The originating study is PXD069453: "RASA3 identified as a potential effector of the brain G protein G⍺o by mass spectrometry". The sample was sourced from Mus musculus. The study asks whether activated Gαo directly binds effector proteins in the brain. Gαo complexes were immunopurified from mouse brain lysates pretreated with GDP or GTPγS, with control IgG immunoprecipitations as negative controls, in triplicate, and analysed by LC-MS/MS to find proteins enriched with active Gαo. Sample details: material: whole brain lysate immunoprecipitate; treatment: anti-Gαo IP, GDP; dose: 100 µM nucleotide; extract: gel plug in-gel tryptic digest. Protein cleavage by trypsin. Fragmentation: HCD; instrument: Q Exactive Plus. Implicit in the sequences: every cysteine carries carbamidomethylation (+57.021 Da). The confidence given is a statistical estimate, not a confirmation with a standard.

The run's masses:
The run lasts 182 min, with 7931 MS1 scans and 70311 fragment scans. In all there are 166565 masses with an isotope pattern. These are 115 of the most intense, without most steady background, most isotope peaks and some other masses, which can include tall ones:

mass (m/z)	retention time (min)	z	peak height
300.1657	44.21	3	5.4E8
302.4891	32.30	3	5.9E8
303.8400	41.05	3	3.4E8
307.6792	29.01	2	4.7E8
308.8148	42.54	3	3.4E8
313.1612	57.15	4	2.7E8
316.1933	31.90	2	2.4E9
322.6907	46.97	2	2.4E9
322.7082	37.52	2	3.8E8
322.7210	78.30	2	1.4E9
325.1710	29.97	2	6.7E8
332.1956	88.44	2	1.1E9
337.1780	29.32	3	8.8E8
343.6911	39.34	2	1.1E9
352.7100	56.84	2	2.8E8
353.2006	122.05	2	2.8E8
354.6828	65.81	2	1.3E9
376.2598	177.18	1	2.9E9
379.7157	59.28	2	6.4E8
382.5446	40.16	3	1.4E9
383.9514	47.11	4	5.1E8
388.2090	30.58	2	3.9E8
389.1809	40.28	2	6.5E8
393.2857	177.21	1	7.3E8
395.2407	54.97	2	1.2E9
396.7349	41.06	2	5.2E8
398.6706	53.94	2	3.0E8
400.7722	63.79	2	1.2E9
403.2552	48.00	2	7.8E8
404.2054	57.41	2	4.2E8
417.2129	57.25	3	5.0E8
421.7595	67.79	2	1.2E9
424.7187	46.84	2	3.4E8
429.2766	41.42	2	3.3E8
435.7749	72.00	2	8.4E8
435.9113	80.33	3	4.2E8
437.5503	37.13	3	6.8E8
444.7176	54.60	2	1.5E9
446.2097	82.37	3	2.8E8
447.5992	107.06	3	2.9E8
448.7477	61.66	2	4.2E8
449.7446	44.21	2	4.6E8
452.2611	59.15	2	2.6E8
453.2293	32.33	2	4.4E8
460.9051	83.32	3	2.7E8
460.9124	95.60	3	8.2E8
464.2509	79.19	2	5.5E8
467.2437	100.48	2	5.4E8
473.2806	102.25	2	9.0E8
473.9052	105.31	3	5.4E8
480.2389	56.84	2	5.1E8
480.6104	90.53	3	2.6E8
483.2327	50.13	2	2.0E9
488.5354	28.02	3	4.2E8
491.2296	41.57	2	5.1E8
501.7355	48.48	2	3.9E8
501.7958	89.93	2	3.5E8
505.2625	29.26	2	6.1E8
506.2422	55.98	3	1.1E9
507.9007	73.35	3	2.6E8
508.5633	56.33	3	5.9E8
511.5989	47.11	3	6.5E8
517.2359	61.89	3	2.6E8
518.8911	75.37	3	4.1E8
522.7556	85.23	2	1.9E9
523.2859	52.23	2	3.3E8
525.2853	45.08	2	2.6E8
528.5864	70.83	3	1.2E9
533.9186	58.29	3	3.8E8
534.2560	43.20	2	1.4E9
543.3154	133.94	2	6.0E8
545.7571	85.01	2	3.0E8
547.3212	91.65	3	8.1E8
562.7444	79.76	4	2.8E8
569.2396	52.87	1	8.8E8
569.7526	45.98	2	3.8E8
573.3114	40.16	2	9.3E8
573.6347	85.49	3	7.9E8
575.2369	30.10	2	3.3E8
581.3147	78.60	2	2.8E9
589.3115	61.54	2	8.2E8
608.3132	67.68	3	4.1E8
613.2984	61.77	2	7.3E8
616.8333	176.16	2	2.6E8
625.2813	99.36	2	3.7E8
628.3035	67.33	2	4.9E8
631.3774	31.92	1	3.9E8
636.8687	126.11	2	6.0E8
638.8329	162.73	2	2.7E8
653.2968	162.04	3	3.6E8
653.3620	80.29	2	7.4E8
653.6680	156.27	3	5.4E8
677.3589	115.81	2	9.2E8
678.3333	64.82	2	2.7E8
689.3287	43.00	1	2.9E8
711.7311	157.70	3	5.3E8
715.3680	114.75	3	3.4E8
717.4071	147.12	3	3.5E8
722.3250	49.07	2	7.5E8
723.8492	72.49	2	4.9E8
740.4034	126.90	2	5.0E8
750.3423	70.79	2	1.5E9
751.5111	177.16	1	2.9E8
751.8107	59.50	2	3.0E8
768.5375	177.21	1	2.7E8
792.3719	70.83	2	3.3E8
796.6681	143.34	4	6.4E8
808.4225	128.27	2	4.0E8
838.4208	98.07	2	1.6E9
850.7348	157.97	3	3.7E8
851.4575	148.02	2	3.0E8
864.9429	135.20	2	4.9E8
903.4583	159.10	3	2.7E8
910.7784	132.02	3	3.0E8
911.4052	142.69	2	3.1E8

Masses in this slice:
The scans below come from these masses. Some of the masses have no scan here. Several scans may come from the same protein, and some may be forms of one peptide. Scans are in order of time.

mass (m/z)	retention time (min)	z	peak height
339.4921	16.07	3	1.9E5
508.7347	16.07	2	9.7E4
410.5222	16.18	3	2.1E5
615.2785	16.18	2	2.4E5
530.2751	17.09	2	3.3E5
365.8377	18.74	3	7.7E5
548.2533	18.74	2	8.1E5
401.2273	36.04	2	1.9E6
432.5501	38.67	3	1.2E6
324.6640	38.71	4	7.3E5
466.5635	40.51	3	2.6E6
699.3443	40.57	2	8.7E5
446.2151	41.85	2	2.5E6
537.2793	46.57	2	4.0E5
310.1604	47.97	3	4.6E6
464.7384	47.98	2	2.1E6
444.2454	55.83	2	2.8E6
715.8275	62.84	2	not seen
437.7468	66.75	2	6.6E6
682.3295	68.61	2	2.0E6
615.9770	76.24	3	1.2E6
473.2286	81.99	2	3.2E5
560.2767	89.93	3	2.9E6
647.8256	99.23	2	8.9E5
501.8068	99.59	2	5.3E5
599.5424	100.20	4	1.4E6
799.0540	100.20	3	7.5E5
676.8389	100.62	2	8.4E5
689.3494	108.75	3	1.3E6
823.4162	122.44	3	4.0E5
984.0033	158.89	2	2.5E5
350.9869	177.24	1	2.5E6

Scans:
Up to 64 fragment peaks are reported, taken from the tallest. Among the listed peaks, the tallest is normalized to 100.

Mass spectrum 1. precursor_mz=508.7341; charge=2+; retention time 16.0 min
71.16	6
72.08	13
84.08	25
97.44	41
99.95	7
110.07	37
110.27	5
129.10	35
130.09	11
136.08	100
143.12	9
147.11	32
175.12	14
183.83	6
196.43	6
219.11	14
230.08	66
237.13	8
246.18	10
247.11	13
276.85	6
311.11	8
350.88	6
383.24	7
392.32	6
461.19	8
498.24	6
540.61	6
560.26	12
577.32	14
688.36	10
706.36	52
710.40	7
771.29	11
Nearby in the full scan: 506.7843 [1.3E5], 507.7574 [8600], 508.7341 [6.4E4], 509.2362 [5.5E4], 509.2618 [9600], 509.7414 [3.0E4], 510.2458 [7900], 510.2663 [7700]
Candidate: YM[Oxidation]EGHHVK [0.99]
From: Mitochondrial import inner membrane translocase subunit TIM50 (Timm50, Q9D880)
Peaks accounted for: 72.08 [imm. V]; 84.08 [imm. K-NH3]; 110.07 [imm. H]; 129.10 [y1-H2O]; 130.09 [y1-NH3]; 136.08 [imm. Y]; 147.11 [y1]; 237.13 [int HV]; 246.18 [y2]; 247.11 [b2-CH4SO]; 311.11 [b2]; 383.24 [y3]; 461.19 [int EGHH]; 577.32 [y5]; 688.36 [y6-H2O]; 706.36 [y6]; 771.29 [b6]

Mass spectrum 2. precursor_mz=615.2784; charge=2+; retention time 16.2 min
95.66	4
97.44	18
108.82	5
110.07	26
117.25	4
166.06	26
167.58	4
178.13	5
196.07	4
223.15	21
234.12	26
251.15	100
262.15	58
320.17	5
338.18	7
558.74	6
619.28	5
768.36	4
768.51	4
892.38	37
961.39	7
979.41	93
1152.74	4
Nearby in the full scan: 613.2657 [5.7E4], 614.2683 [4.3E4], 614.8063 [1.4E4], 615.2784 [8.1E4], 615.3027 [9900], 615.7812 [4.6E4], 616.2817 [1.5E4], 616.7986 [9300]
Candidate: LHSGSEGQGDSR [0.90]
From: Rap1 GTPase-activating protein 2 (Rap1gap2, Q5SVL6)
Peaks accounted for: 110.07 [imm. H]; 223.15 [a2]; 251.15 [b2]; 262.15 [y2]; 320.17 [b3-H2O]; 338.18 [b3]; 558.74 [y11++]; 619.28 [y6]; 892.38 [y9]; 961.39 [y10-H2O]; 979.41 [y10]

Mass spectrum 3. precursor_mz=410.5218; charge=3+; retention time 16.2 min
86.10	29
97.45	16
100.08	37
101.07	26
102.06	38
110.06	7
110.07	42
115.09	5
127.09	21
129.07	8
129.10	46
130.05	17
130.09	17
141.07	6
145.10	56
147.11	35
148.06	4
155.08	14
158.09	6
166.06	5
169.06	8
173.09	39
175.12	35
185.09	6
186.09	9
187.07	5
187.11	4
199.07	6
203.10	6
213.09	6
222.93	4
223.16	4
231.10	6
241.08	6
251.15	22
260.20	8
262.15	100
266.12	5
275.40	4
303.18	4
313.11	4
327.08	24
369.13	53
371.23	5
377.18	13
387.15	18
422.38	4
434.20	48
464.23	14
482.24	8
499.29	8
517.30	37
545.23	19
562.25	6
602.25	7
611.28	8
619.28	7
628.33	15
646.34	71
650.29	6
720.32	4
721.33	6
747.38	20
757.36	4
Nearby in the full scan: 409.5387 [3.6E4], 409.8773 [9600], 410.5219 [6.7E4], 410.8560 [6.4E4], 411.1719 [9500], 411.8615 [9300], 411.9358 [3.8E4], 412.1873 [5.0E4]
The same neutral mass as scan 2, in a different charge state and at about the same time. Recurring here: that scan's b2, y2 and y6.
Candidate: LHSGSEGQGDSR [0.99]
From: Rap1 GTPase-activating protein 2 (Rap1gap2, Q5SVL6)
Peaks accounted for: 86.10 [imm. L/I]; 101.07 [imm. Q]; 102.06 [imm. E]; 110.07 [imm. H]; 158.09 [y1-NH3]; 175.12 [y1]; 223.16 [a2]; 251.15 [b2]; 262.15 [y2]; 377.18 [y3]; 434.20 [y4]; 464.23 [b5-H2O]; 482.24 [b5]; 545.23 [y5-NH3]; 611.28 [b6]; 619.28 [y6]; 650.29 [b7-H2O]

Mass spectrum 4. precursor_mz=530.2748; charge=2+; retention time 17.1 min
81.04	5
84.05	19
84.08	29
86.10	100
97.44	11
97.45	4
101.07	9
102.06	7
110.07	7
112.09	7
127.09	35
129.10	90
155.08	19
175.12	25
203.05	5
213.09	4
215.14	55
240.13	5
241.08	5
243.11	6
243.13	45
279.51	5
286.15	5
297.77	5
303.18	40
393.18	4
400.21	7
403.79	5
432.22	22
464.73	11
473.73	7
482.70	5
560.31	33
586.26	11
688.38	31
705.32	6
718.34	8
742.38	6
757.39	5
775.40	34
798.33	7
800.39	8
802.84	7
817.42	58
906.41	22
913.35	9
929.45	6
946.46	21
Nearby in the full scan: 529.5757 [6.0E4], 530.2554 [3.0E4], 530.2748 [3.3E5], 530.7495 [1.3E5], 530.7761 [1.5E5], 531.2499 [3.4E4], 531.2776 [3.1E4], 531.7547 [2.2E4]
Candidate: IEEQKEQR [0.99]
From: Traf2 and NCK-interacting protein kinase (Tnik, P83510)
Peaks accounted for: 84.05 [imm. E-H2O]; 84.08 [imm. K-NH3]; 86.10 [imm. L/I]; 101.07 [imm. Q]; 102.06 [imm. E]; 112.09 [imm. R-NH3]; 175.12 [y1]; 215.14 [a2]; 243.13 [b2]; 286.15 [y2-NH3]; 303.18 [y2]; 400.21 [y6-H2O++]; 432.22 [y3]; 464.73 [y7-H2O++]; 473.73 [y7++]; 560.31 [y4]; 688.38 [y5]; 800.39 [y6-NH3]; 817.42 [y6]; 946.46 [y7]

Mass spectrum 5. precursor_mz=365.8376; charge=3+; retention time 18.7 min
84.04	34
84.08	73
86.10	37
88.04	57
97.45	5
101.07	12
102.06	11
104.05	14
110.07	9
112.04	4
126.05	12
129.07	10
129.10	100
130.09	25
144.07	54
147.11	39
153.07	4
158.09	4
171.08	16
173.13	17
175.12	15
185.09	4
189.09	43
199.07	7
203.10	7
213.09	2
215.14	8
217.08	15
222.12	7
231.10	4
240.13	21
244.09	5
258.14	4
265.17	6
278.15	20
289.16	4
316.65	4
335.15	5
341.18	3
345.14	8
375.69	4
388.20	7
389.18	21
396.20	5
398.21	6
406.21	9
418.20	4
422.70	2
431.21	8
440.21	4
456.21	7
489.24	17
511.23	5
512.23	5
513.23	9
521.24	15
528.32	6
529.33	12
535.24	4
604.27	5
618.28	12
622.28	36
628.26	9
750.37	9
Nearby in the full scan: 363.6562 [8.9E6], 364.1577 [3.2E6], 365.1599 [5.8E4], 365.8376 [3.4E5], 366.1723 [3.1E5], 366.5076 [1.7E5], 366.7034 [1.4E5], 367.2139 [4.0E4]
Candidate: DTEKTDQMK [0.99]
From: Protein flightless-1 homolog (Flii, Q9JJ28)
Peaks accounted for: 84.04 [imm. E-H2O]; 84.08 [imm. K-NH3]; 88.04 [a1]; 101.07 [imm. Q]; 102.06 [imm. E]; 104.05 [imm. M]; 129.10 [y1-H2O]; 130.09 [y1-NH3]; 147.11 [y1]; 189.09 [a2]; 199.07 [b2-H2O]; 217.08 [b2]; 278.15 [y2]; 345.14 [int TDQ]; 375.69 [y6++]; 388.20 [y3-H2O]; 389.18 [y3-NH3]; 406.21 [y3]; 431.21 [y7-H2O++]; 440.21 [y7++]; 456.21 [b4-H2O]; 521.24 [y4]; 604.27 [y5-H2O]; 622.28 [y5]; 750.37 [y6]

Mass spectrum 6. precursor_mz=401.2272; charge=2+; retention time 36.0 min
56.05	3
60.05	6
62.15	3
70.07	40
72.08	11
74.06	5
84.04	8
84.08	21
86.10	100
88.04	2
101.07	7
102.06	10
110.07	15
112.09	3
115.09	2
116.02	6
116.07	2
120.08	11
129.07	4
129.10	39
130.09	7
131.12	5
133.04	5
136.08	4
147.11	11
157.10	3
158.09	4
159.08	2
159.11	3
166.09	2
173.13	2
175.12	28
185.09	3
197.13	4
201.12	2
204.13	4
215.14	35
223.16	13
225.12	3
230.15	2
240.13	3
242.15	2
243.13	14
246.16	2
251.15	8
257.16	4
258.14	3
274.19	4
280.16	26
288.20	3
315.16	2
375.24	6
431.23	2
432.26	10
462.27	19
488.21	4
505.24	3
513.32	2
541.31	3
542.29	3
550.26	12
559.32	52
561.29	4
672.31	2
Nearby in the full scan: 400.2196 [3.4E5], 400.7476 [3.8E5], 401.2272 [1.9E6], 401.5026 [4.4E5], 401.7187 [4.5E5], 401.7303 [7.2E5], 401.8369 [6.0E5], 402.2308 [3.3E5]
Candidate: LEPSTVR [0.98]
From: Liprin-alpha 4 (Ppfia4, B8QI36)
Peaks accounted for: 60.05 [imm. S]; 70.07 [imm. P]; 72.08 [imm. V]; 74.06 [imm. T]; 84.04 [imm. E-H2O]; 86.10 [imm. L/I]; 102.06 [imm. E]; 112.09 [imm. R-NH3]; 157.10 [int PS-CO]; 158.09 [y1-NH3]; 173.13 [int TV-CO]; 175.12 [y1]; 185.09 [int PS]; 201.12 [int TV]; 215.14 [a2]; 225.12 [b2-H2O]; 243.13 [b2]; 257.16 [y2-NH3]; 274.19 [y2]; 280.16 [y5++]; 375.24 [y3]; 462.27 [y4]; 541.31 [y5-H2O]; 542.29 [y5-NH3]; 559.32 [y5]

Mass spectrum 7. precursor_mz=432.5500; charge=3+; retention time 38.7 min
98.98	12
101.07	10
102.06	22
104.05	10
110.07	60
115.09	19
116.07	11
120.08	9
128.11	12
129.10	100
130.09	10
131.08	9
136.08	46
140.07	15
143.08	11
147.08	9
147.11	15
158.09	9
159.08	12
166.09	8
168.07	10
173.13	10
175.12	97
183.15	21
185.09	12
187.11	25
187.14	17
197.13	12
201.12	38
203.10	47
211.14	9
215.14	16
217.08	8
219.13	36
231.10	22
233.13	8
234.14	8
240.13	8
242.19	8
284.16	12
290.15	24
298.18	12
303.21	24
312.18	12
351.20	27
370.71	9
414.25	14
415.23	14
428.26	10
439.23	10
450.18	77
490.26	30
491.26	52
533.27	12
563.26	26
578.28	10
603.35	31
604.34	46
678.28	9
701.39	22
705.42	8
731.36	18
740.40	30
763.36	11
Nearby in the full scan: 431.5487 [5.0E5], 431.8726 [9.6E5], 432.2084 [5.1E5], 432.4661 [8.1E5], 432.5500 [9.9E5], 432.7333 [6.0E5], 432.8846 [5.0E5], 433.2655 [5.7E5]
Candidate: TETSHHLSLDR [0.99]
From: Arf-GAP with SH3 domain, ANK repeat and PH domain-containing protein 1 (Asap1, Q9QWY8)
Peaks accounted for: 102.06 [imm. E]; 110.07 [imm. H]; 158.09 [y1-NH3]; 175.12 [y1]; 203.10 [a2]; 231.10 [b2]; 290.15 [y2]; 370.71 [y6++]; 439.23 [y7++]; 490.26 [y4]; 533.27 [y9++]; 603.35 [y5]; 740.40 [y6]

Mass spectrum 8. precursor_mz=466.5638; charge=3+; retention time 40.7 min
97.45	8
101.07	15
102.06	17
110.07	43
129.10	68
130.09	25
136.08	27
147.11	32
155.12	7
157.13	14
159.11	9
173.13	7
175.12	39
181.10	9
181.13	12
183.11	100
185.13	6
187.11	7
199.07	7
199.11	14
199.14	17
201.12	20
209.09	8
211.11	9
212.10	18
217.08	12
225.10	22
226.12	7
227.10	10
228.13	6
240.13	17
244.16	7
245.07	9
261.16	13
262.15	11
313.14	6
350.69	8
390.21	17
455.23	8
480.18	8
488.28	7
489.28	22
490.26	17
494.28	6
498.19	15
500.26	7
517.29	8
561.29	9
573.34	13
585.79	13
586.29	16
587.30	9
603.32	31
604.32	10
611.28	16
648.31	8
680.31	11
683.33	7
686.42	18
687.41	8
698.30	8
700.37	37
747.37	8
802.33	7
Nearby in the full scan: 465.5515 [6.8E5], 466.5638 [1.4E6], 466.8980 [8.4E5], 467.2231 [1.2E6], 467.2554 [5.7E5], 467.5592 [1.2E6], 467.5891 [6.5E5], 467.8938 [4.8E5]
Candidate: SHTGDLSPNVQSR [0.99]
From: Arf-GAP with SH3 domain, ANK repeat and PH domain-containing protein 1 (Asap1, Q9QWY8)
Peaks accounted for: 101.07 [imm. Q]; 110.07 [imm. H]; 175.12 [y1]; 225.10 [b2]; 262.15 [y2]; 350.69 [y6++]; 390.21 [y3]; 480.18 [b5-H2O]; 489.28 [y4]; 498.19 [b5]; 586.29 [y5-NH3]; 603.32 [y5]; 611.28 [b6]; 680.31 [b7-H2O]; 700.37 [y6]

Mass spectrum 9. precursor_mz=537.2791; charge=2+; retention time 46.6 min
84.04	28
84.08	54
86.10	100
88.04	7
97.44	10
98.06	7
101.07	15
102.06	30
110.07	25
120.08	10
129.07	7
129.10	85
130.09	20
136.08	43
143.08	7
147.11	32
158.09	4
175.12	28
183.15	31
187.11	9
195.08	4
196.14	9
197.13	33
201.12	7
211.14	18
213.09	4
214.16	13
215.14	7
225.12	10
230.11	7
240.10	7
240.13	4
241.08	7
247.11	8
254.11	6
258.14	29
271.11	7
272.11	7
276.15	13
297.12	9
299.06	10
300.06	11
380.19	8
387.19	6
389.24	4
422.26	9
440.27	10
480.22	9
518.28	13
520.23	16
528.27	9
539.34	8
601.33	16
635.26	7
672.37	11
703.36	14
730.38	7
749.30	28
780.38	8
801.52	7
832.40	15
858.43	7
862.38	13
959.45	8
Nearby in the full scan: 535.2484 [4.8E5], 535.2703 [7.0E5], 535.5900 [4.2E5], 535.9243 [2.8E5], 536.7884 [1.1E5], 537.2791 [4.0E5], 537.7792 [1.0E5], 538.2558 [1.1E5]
Candidate: QLEGQLEEK [0.95]
From: Liprin-alpha 4 (Ppfia4, B8QI36)
Peaks accounted for: 84.04 [imm. E-H2O]; 84.08 [imm. K-NH3]; 86.10 [imm. L/I]; 101.07 [a1]; 102.06 [imm. E]; 129.10 [y1-H2O]; 130.09 [y1-NH3]; 147.11 [y1]; 214.16 [a2]; 225.12 [b2-NH3]; 258.14 [y2-H2O]; 276.15 [y2]; 387.19 [y3-H2O]; 518.28 [y4]; 528.27 [precursor-H2O++]; 703.36 [y6]; 780.38 [b7-H2O]; 832.40 [y7]

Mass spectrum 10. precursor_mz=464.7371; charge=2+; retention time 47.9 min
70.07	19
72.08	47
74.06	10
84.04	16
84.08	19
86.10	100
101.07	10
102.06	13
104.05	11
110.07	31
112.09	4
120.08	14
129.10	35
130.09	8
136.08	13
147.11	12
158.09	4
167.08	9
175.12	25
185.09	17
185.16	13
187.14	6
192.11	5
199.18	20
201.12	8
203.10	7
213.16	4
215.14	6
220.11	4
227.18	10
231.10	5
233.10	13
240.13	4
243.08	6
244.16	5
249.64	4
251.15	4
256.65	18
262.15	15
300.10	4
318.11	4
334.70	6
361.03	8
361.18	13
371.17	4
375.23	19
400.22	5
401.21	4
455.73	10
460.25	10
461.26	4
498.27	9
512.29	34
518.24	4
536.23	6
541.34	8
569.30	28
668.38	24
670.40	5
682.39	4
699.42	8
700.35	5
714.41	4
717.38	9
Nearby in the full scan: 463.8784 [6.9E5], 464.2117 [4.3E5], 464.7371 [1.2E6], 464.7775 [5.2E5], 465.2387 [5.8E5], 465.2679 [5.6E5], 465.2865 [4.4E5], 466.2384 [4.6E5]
Candidate: EMGVHISR [0.99]
From: Arf-GAP with SH3 domain, ANK repeat and PH domain-containing protein 1 (Asap1, Q9QWY8)
Peaks accounted for: 72.08 [imm. V]; 84.04 [imm. E-H2O]; 86.10 [imm. L/I]; 102.06 [a1]; 104.05 [imm. M]; 110.07 [imm. H]; 112.09 [imm. R-NH3]; 158.09 [y1-NH3]; 175.12 [y1]; 201.12 [int IS]; 233.10 [a2]; 243.08 [b2-H2O]; 251.15 [int HI]; 256.65 [y4++]; 262.15 [y2]; 300.10 [b3-H2O]; 318.11 [b3]; 334.70 [y6++]; 375.23 [y3]; 400.22 [y7++]; 455.73 [precursor-H2O++]; 512.29 [y4]; 536.23 [b5-H2O]; 668.38 [y6]

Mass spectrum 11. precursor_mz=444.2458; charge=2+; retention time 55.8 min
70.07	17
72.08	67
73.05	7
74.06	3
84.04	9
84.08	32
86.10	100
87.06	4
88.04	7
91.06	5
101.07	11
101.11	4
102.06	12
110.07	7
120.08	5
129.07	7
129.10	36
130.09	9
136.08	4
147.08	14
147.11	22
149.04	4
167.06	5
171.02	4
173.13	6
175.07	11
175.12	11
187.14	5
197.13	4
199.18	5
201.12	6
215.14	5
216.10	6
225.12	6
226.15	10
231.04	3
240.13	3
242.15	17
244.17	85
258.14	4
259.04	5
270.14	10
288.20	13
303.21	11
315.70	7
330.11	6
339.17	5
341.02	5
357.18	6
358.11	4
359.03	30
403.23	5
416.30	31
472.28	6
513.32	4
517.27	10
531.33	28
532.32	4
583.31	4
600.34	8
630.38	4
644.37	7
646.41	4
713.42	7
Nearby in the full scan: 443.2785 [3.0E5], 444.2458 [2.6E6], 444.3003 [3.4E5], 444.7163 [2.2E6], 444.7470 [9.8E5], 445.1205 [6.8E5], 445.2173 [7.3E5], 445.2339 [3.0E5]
Candidate: SSLQLDPK [0.99]
From: Arf-GAP with SH3 domain, ANK repeat and PH domain-containing protein 1 (Asap1, Q9QWY8)
Peaks accounted for: 70.07 [imm. P]; 84.04 [imm. Q-NH3]; 84.08 [imm. K-NH3]; 86.10 [imm. L/I]; 88.04 [imm. D]; 101.07 [imm. Q]; 101.11 [imm. K]; 129.10 [y1-H2O]; 130.09 [y1-NH3]; 147.08 [a2]; 147.11 [y1]; 175.07 [b2]; 226.15 [y2-H2O]; 244.17 [y2]; 270.14 [b3-H2O]; 357.18 [int QLD]; 472.28 [y4]; 583.31 [y5-NH3]; 600.34 [y5]; 713.42 [y6]

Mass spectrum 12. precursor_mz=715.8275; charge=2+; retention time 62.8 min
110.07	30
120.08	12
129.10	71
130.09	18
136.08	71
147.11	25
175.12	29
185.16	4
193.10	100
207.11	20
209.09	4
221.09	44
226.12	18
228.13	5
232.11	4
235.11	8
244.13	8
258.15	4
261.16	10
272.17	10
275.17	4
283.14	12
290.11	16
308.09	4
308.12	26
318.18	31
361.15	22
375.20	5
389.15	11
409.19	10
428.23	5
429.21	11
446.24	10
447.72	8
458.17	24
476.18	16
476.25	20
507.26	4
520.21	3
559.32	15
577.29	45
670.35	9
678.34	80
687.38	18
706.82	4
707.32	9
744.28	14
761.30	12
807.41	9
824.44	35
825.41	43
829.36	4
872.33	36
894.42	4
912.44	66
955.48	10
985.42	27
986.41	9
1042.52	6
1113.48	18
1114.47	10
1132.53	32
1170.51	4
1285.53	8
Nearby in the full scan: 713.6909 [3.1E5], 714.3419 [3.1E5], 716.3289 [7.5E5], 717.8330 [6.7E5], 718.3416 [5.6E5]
Candidate: [Gln->pyro-Glu]-QGGYSMHQLQGNK [0.99]
From: Arf-GAP with SH3 domain, ANK repeat and PH domain-containing protein 1 (Asap1, Q9QWY8)
Peaks accounted for: 110.07 [imm. H]; 129.10 [y1-H2O]; 130.09 [y1-NH3]; 136.08 [imm. Y]; 147.11 [y1]; 244.13 [y2-NH3]; 261.16 [y2]; 290.11 [int GYS-H2O]; 308.12 [int GYS]; 318.18 [y3]; 361.15 [a4]; 389.15 [b4]; 428.23 [y4-H2O]; 429.21 [y4-NH3]; 446.24 [y4]; 458.17 [b5-H2O]; 476.18 [b5]; 559.32 [y5]; 670.35 [y6-NH3]; 687.38 [y6]; 706.82 [precursor-H2O++]; 707.32 [precursor-NH3++]; 744.28 [b7]; 807.41 [y7-NH3]; 824.44 [y7]; 872.33 [b8]; 955.48 [y8]; 985.42 [b9]; 1042.52 [y9]; 1113.48 [b10]; 1170.51 [b11]

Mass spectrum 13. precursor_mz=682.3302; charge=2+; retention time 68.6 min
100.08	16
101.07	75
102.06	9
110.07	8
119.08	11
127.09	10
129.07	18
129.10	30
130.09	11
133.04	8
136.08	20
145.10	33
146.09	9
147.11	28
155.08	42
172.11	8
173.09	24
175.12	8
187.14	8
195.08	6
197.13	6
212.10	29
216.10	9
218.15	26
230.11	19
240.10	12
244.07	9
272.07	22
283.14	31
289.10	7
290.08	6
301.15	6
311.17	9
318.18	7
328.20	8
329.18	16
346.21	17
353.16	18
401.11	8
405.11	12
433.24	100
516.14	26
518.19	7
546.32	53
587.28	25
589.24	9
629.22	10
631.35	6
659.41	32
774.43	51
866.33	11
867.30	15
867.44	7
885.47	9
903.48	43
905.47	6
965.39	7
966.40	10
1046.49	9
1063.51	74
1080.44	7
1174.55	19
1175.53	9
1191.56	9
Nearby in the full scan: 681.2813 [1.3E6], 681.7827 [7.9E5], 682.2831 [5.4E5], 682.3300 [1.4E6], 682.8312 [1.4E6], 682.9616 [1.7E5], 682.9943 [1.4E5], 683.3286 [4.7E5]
Candidate: ATQCEDLLSQAK [0.99]
From: Arf-GAP with SH3 domain, ANK repeat and PH domain-containing protein 1 (Asap1, Q9QWY8)
Peaks accounted for: 101.07 [imm. Q]; 102.06 [imm. E]; 129.10 [y1-H2O]; 130.09 [y1-NH3]; 133.04 [imm. C(cam)]; 145.10 [a2]; 147.11 [y1]; 155.08 [b2-H2O]; 173.09 [b2]; 212.10 [int TQ-H2O]; 216.10 [int SQ]; 218.15 [y2]; 230.11 [int TQ]; 272.07 [int CE-H2O]; 283.14 [b3-H2O]; 289.10 [int QC]; 290.08 [int CE]; 301.15 [b3]; 328.20 [y3-H2O]; 329.18 [y3-NH3]; 346.21 [y3]; 405.11 [int CED]; 433.24 [y4]; 518.19 [int CEDL]; 546.32 [y5]; 587.28 [y10-H2O++]; 659.41 [y6]; 774.43 [y7]; 885.47 [y8-H2O]; 903.48 [y8]; 1063.51 [y9]; 1174.55 [y10-NH3]; 1191.56 [y10]

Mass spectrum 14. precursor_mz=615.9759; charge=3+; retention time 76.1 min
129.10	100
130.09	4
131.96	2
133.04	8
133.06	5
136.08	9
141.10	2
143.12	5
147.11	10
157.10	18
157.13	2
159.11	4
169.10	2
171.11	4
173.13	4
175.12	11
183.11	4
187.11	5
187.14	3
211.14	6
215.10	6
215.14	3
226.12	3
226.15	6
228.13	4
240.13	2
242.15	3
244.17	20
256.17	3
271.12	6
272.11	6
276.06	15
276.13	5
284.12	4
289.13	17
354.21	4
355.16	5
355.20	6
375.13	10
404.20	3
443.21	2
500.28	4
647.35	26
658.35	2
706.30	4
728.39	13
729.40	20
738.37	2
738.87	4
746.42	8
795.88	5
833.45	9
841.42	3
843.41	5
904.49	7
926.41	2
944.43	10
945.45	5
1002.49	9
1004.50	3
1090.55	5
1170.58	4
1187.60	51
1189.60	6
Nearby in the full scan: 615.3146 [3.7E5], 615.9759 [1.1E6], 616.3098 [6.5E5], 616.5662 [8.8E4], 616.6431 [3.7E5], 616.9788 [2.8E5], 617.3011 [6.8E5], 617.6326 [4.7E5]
Candidate: GVVDCKPGEASVFQQPK [0.99]
From: Exocyst complex component 2 (Exoc2, Q9D4H1)
Peaks accounted for: 129.10 [a2]; 130.09 [y1-NH3]; 133.04 [imm. C(cam)]; 147.11 [y1]; 157.10 [b2]; 159.11 [int SV-CO]; 169.10 [int SV-H2O]; 187.11 [int SV]; 215.10 [int VD]; 226.12 [int QP]; 226.15 [y2-H2O]; 244.17 [y2]; 256.17 [b3]; 276.06 [int DC]; 276.13 [int FQ]; 284.12 [int PGE]; 289.13 [int CK]; 354.21 [y3-H2O]; 355.16 [int PGEA]; 355.20 [y3-NH3]; 375.13 [int VDC]; 404.20 [int FQQ]; 500.28 [y4]; 647.35 [y5]; 658.35 [y12++]; 729.40 [y6-NH3]; 738.37 [y13++]; 738.87 [y13++ 13C]; 746.42 [y6]; 795.88 [y14++]; 833.45 [y7]; 904.49 [y8]; 1090.55 [y10]; 1170.58 [y11-NH3]; 1187.60 [y11]

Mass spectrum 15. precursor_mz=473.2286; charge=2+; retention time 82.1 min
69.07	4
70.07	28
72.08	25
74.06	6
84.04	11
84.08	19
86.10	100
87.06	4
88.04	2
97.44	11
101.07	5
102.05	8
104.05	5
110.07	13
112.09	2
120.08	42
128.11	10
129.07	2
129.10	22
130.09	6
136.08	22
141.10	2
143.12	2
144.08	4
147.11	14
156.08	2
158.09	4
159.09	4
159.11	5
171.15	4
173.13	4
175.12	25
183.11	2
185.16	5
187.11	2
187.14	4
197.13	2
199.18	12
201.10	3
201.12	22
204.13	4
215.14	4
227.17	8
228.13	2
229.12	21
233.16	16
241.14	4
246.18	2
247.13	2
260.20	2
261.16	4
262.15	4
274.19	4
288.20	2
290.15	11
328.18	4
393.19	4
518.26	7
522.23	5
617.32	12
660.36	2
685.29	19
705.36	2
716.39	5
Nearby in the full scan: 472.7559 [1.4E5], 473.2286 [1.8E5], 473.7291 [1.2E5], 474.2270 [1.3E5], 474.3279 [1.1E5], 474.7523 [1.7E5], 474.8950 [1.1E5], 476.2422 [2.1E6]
Candidate: FLYEMSR [0.99]
From: Disheveled-associated activator of morphogenesis 2 (Daam2, Q80U19)
Peaks accounted for: 84.04 [imm. E-H2O]; 86.10 [imm. L/I]; 102.05 [imm. E]; 104.05 [imm. M]; 112.09 [imm. R-NH3]; 120.08 [imm. F]; 136.08 [imm. Y]; 158.09 [y1-NH3]; 175.12 [y1]; 233.16 [a2]; 261.16 [b2]; 262.15 [y2]; 393.19 [y3]; 522.23 [y4]; 685.29 [y5]

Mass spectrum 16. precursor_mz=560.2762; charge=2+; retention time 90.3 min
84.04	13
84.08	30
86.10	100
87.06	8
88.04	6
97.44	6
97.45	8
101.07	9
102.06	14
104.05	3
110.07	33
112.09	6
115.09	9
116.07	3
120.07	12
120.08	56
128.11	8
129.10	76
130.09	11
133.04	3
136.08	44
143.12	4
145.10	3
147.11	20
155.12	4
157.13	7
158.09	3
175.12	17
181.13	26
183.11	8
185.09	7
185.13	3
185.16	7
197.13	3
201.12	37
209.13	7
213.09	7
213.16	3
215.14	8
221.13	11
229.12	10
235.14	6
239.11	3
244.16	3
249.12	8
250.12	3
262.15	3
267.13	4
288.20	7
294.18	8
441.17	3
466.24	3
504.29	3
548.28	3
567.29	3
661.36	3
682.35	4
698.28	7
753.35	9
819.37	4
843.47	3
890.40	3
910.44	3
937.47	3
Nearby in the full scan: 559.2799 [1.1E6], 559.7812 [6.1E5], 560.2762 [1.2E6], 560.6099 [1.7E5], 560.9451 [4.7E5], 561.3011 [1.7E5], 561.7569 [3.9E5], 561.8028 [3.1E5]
Candidate: none found

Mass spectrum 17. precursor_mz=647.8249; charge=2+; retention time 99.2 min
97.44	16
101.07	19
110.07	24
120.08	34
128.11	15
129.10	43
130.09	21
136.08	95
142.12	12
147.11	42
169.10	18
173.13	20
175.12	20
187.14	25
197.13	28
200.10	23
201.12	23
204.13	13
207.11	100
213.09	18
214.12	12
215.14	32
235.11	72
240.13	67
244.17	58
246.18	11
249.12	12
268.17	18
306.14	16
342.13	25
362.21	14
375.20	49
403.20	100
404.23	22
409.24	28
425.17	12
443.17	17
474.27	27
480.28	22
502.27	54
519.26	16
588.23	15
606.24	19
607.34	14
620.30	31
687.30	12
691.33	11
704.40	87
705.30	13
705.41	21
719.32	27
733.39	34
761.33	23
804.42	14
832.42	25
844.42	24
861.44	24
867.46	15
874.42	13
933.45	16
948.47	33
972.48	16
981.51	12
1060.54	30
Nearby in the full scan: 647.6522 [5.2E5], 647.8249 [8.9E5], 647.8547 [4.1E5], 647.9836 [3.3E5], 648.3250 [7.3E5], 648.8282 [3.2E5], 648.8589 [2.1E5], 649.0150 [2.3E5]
Candidate: AYAQQLTDWAK [0.99]
From: Protein kinase C and casein kinase substrate in neurons protein 1 (Pacsin1, Q61644)
Peaks accounted for: 101.07 [imm. Q]; 129.10 [y1-H2O]; 130.09 [y1-NH3]; 136.08 [imm. Y]; 147.11 [y1]; 201.12 [y2-NH3]; 207.11 [a2]; 235.11 [b2]; 306.14 [b3]; 404.23 [y3]; 519.26 [y4]; 620.30 [y5]; 733.39 [y6]; 844.42 [y7-NH3]; 861.44 [y7]; 972.48 [y8-NH3]; 1060.54 [y9]

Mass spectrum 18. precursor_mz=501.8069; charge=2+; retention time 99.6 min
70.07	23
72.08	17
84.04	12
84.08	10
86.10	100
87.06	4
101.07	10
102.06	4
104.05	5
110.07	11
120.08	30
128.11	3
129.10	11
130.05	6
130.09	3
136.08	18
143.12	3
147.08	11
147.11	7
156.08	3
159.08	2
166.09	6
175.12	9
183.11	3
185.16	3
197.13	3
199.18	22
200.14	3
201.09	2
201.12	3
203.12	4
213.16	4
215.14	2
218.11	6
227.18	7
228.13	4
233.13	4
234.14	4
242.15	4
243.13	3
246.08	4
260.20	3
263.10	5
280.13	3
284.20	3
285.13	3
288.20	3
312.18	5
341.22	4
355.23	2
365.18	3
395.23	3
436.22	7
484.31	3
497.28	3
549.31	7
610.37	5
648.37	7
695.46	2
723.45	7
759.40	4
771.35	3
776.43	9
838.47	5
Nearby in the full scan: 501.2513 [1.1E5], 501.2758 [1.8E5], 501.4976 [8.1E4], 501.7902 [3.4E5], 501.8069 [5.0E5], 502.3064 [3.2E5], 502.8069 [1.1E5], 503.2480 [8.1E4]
Candidate: LLQVIAMSK [0.99]
From: Phospholipid phosphatase-related protein type 3 (Plppr3, Q7TPB0)
Peaks accounted for: 72.08 [imm. V]; 84.04 [imm. Q-NH3]; 84.08 [imm. K-NH3]; 86.10 [imm. L/I]; 101.07 [imm. Q]; 104.05 [imm. M]; 129.10 [y1-H2O]; 130.09 [y1-NH3]; 147.11 [y1]; 185.16 [int VI-CO]; 199.18 [a2]; 200.14 [int QV-CO]; 213.16 [int VI]; 227.18 [b2]; 228.13 [int QV]; 234.14 [y2]; 242.15 [int LQ]; 284.20 [int VIA]; 341.22 [int LQV]; 355.23 [b3]; 365.18 [y3]; 436.22 [y4]; 549.31 [y5]; 648.37 [y6]; 759.40 [y7-NH3]; 776.43 [y7]

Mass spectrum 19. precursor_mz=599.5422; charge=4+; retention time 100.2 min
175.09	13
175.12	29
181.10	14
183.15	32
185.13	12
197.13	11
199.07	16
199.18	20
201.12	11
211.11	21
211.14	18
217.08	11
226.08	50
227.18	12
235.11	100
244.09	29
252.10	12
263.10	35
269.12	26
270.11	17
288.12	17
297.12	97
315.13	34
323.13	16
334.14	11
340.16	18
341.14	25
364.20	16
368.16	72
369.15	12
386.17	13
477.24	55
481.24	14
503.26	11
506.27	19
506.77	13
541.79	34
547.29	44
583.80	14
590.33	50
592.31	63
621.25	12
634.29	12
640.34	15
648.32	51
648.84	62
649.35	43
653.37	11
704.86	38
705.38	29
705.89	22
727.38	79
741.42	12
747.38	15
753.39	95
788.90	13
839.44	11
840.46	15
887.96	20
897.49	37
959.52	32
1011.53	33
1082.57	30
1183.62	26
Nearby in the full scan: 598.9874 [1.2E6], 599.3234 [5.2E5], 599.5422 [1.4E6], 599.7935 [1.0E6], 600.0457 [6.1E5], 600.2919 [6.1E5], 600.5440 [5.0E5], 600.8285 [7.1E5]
Candidate: DFASEAPTAPLSDACPLSPHRR [0.90]
From: Myosin phosphatase Rho-interacting protein (Mprip, P97434)
Peaks accounted for: 175.12 [y1]; 235.11 [a2]; 263.10 [b2]; 270.11 [int ASE-H2O]; 288.12 [int ASE]; 334.14 [b3]; 503.26 [y8-NH3++]; 547.29 [y9++]; 621.25 [b6]; 648.32 [y11++]; 704.86 [y12++]; 753.39 [y13++]; 788.90 [y14++]; 887.96 [y16++]

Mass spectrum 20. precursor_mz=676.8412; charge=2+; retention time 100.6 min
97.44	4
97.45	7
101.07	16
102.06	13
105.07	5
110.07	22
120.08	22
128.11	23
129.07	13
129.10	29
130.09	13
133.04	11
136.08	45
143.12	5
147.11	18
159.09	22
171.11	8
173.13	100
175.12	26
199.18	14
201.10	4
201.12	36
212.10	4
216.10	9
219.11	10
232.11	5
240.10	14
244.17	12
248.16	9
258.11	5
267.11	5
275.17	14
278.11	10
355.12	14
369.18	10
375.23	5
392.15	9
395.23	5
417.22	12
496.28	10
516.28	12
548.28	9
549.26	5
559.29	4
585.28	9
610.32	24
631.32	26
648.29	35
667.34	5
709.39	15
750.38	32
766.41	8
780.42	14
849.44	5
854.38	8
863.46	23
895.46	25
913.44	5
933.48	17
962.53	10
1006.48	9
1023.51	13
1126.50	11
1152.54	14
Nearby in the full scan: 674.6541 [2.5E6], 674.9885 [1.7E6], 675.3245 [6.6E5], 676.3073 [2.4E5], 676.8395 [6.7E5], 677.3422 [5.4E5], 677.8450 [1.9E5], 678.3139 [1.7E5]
Candidate: SIEQDAVNTFTK [0.99]
From: A-kinase anchor protein 10, mitochondrial (Akap10, O88845)
Peaks accounted for: 101.07 [imm. Q]; 102.06 [imm. E]; 120.08 [imm. F]; 129.10 [y1-H2O]; 130.09 [y1-NH3]; 147.11 [y1]; 173.13 [a2]; 201.12 [b2]; 248.16 [y2]; 395.23 [y3]; 496.28 [y4]; 610.32 [y5]; 709.39 [y6]; 780.42 [y7]; 895.46 [y8]; 1006.48 [y9-NH3]; 1023.51 [y9]; 1152.54 [y10]

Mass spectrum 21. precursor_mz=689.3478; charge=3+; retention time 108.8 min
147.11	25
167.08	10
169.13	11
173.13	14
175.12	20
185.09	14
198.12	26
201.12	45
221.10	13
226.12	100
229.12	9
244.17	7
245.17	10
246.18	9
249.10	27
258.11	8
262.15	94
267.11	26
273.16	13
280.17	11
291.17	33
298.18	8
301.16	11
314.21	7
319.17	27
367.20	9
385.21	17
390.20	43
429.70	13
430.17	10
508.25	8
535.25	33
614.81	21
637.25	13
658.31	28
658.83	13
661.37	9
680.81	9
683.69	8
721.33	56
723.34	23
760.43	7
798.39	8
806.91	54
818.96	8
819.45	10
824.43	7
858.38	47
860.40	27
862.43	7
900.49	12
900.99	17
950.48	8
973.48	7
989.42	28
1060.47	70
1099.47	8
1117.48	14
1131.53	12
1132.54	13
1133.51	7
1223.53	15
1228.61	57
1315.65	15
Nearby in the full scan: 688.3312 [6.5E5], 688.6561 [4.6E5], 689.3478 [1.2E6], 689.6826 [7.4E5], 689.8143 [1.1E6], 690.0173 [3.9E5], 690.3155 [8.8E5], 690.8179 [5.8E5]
Candidate: DLPQPSLSPASLHSQGFER [0.99]
From: Oxysterol-binding protein-related protein 8 (Osbpl8, B9EJ86)
Peaks accounted for: 175.12 [y1]; 201.12 [a2]; 226.12 [y3++]; 229.12 [b2]; 298.18 [a3]; 385.21 [int PSLS]; 508.25 [y4]; 614.81 [y11++]; 723.34 [y6]; 798.39 [y15-NH3++]; 806.91 [y15++]; 860.40 [y7]; 862.43 [y16-NH3++]; 973.48 [y8]; 1228.61 [y11]; 1315.65 [y12]

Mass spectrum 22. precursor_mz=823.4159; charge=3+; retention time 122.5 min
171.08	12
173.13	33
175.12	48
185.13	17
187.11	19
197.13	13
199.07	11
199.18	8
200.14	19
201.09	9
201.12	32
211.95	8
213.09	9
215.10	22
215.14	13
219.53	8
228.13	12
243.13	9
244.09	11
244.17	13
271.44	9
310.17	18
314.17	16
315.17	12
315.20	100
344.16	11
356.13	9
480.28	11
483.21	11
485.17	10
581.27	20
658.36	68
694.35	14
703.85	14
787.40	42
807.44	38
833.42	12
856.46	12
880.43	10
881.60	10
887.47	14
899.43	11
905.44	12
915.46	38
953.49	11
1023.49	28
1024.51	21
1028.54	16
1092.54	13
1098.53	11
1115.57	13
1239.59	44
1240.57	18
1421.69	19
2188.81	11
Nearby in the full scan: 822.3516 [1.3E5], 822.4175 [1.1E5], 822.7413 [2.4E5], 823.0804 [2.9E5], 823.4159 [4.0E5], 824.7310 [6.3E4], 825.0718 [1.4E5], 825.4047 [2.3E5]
Candidate: DATGHVLLTDSELSLQEPM[Oxidation]VPAK at M+1 [0.85]; alternatively DATGHVLLTDSELSLQEP[Oxidation]MVPAK at M+1 [0.05]
These differ only in where the modification sits.
From: Liprin-alpha 4 (Ppfia4, B8QI36)
Peaks accounted for, assuming the first: 197.13 [int VP]; 200.14 [y2-H2O]; 201.12 [y2-NH3]; 215.14 [int LT]; 243.13 [int EL]; 315.20 [y3]; 344.16 [int PM[Oxidation]V]; 581.27 [b6]; 658.36 [y6]; 694.35 [b7]; 787.40 [y7]; 807.44 [b8]; 905.44 [b17++]; 915.46 [y8]; 1028.54 [y9]; 1092.54 [b11-H2O]; 1115.57 [y10]; 1239.59 [b12]; 1421.69 [b14-H2O]

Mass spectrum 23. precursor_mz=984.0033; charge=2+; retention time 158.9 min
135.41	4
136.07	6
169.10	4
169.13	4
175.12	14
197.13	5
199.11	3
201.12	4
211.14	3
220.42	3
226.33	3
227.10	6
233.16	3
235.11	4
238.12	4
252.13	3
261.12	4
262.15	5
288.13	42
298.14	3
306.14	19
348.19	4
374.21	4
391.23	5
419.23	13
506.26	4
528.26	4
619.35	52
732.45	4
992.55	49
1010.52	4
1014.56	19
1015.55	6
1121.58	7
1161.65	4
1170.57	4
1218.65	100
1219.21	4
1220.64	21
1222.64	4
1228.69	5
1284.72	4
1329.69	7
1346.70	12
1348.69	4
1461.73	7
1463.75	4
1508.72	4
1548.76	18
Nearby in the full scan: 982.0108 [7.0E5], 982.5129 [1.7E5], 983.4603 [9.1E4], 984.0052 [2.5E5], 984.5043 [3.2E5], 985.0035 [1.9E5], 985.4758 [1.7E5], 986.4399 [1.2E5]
Candidate: ASFLSDQPEPYLPFLSR [0.99]
From: DENN domain-containing protein 5A (Dennd5a, Q6PAL8) (or a close relative)
Peaks accounted for: 136.07 [imm. Y]; 175.12 [y1]; 199.11 [int PE-CO]; 201.12 [int LS]; 211.14 [int LP]; 227.10 [int PE]; 235.11 [int SF]; 261.12 [int PY]; 262.15 [y2]; 288.13 [b3-H2O]; 306.14 [b3]; 348.19 [int SFL]; 374.21 [int PYL]; 391.23 [a4]; 419.23 [b4]; 506.26 [b5]; 619.35 [y5]; 992.55 [y8]; 1121.58 [y9]; 1218.65 [y10]; 1329.69 [y11-NH3]; 1346.70 [y11]; 1461.73 [y12]; 1548.76 [y13]

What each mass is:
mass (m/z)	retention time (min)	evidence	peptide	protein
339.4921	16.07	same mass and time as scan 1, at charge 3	YM[Oxidation]EGHHVK	Timm50
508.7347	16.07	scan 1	YM[Oxidation]EGHHVK	Timm50
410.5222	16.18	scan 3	LHSGSEGQGDSR	Rap1gap2
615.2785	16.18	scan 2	LHSGSEGQGDSR	Rap1gap2
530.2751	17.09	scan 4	IEEQKEQR	Tnik
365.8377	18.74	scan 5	DTEKTDQMK	Flii
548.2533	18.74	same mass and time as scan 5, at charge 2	DTEKTDQMK	Flii
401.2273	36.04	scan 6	LEPSTVR	Ppfia4
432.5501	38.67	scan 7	TETSHHLSLDR	Asap1
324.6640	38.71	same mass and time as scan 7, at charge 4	TETSHHLSLDR	Asap1
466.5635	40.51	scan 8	SHTGDLSPNVQSR	Asap1
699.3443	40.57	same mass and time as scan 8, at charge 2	SHTGDLSPNVQSR	Asap1
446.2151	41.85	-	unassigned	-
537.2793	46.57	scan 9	QLEGQLEEK	Ppfia4
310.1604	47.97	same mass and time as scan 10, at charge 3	EMGVHISR	Asap1
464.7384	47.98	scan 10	EMGVHISR	Asap1
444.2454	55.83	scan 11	SSLQLDPK	Asap1
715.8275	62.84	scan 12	[Gln->pyro-Glu]-QGGYSMHQLQGNK	Asap1
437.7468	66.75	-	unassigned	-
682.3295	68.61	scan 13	ATQCEDLLSQAK	Asap1
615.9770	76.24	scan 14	GVVDCKPGEASVFQQPK	Exoc2
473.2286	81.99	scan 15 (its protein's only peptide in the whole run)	FLYEMSR	Daam2 (rests on one peptide)
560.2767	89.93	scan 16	unassigned	-
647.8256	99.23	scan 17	AYAQQLTDWAK	Pacsin1
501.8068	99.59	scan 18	LLQVIAMSK	Plppr3
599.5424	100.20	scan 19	DFASEAPTAPLSDACPLSPHRR	Mprip
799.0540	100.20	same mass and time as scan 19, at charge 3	DFASEAPTAPLSDACPLSPHRR	Mprip
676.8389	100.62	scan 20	SIEQDAVNTFTK	Akap10
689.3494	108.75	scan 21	DLPQPSLSPASLHSQGFER	Osbpl8
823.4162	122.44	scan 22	DATGHVLLTDSELSLQEPM[Oxidation]VPAK at M+1 (site uncertain)	Ppfia4
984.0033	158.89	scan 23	ASFLSDQPEPYLPFLSR	Dennd5a (or a close relative)
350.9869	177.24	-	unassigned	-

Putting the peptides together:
- Scans 6, 9 and 22: 3 peptides of Liprin-alpha 4 (Ppfia4, B8QI36). These scans cover residues 394-402, 776-798 and 1177-1183 of its 1187 residues.
- Scans 7, 8, 10, 11, 12 and 13: 6 peptides of Arf-GAP with SH3 domain, ANK repeat and PH domain-containing protein 1 (Asap1, Q9QWY8). These scans cover residues 295-302, 324-336, 498-505, 697-708, 921-931 and 1039-1051 of its 1147 residues.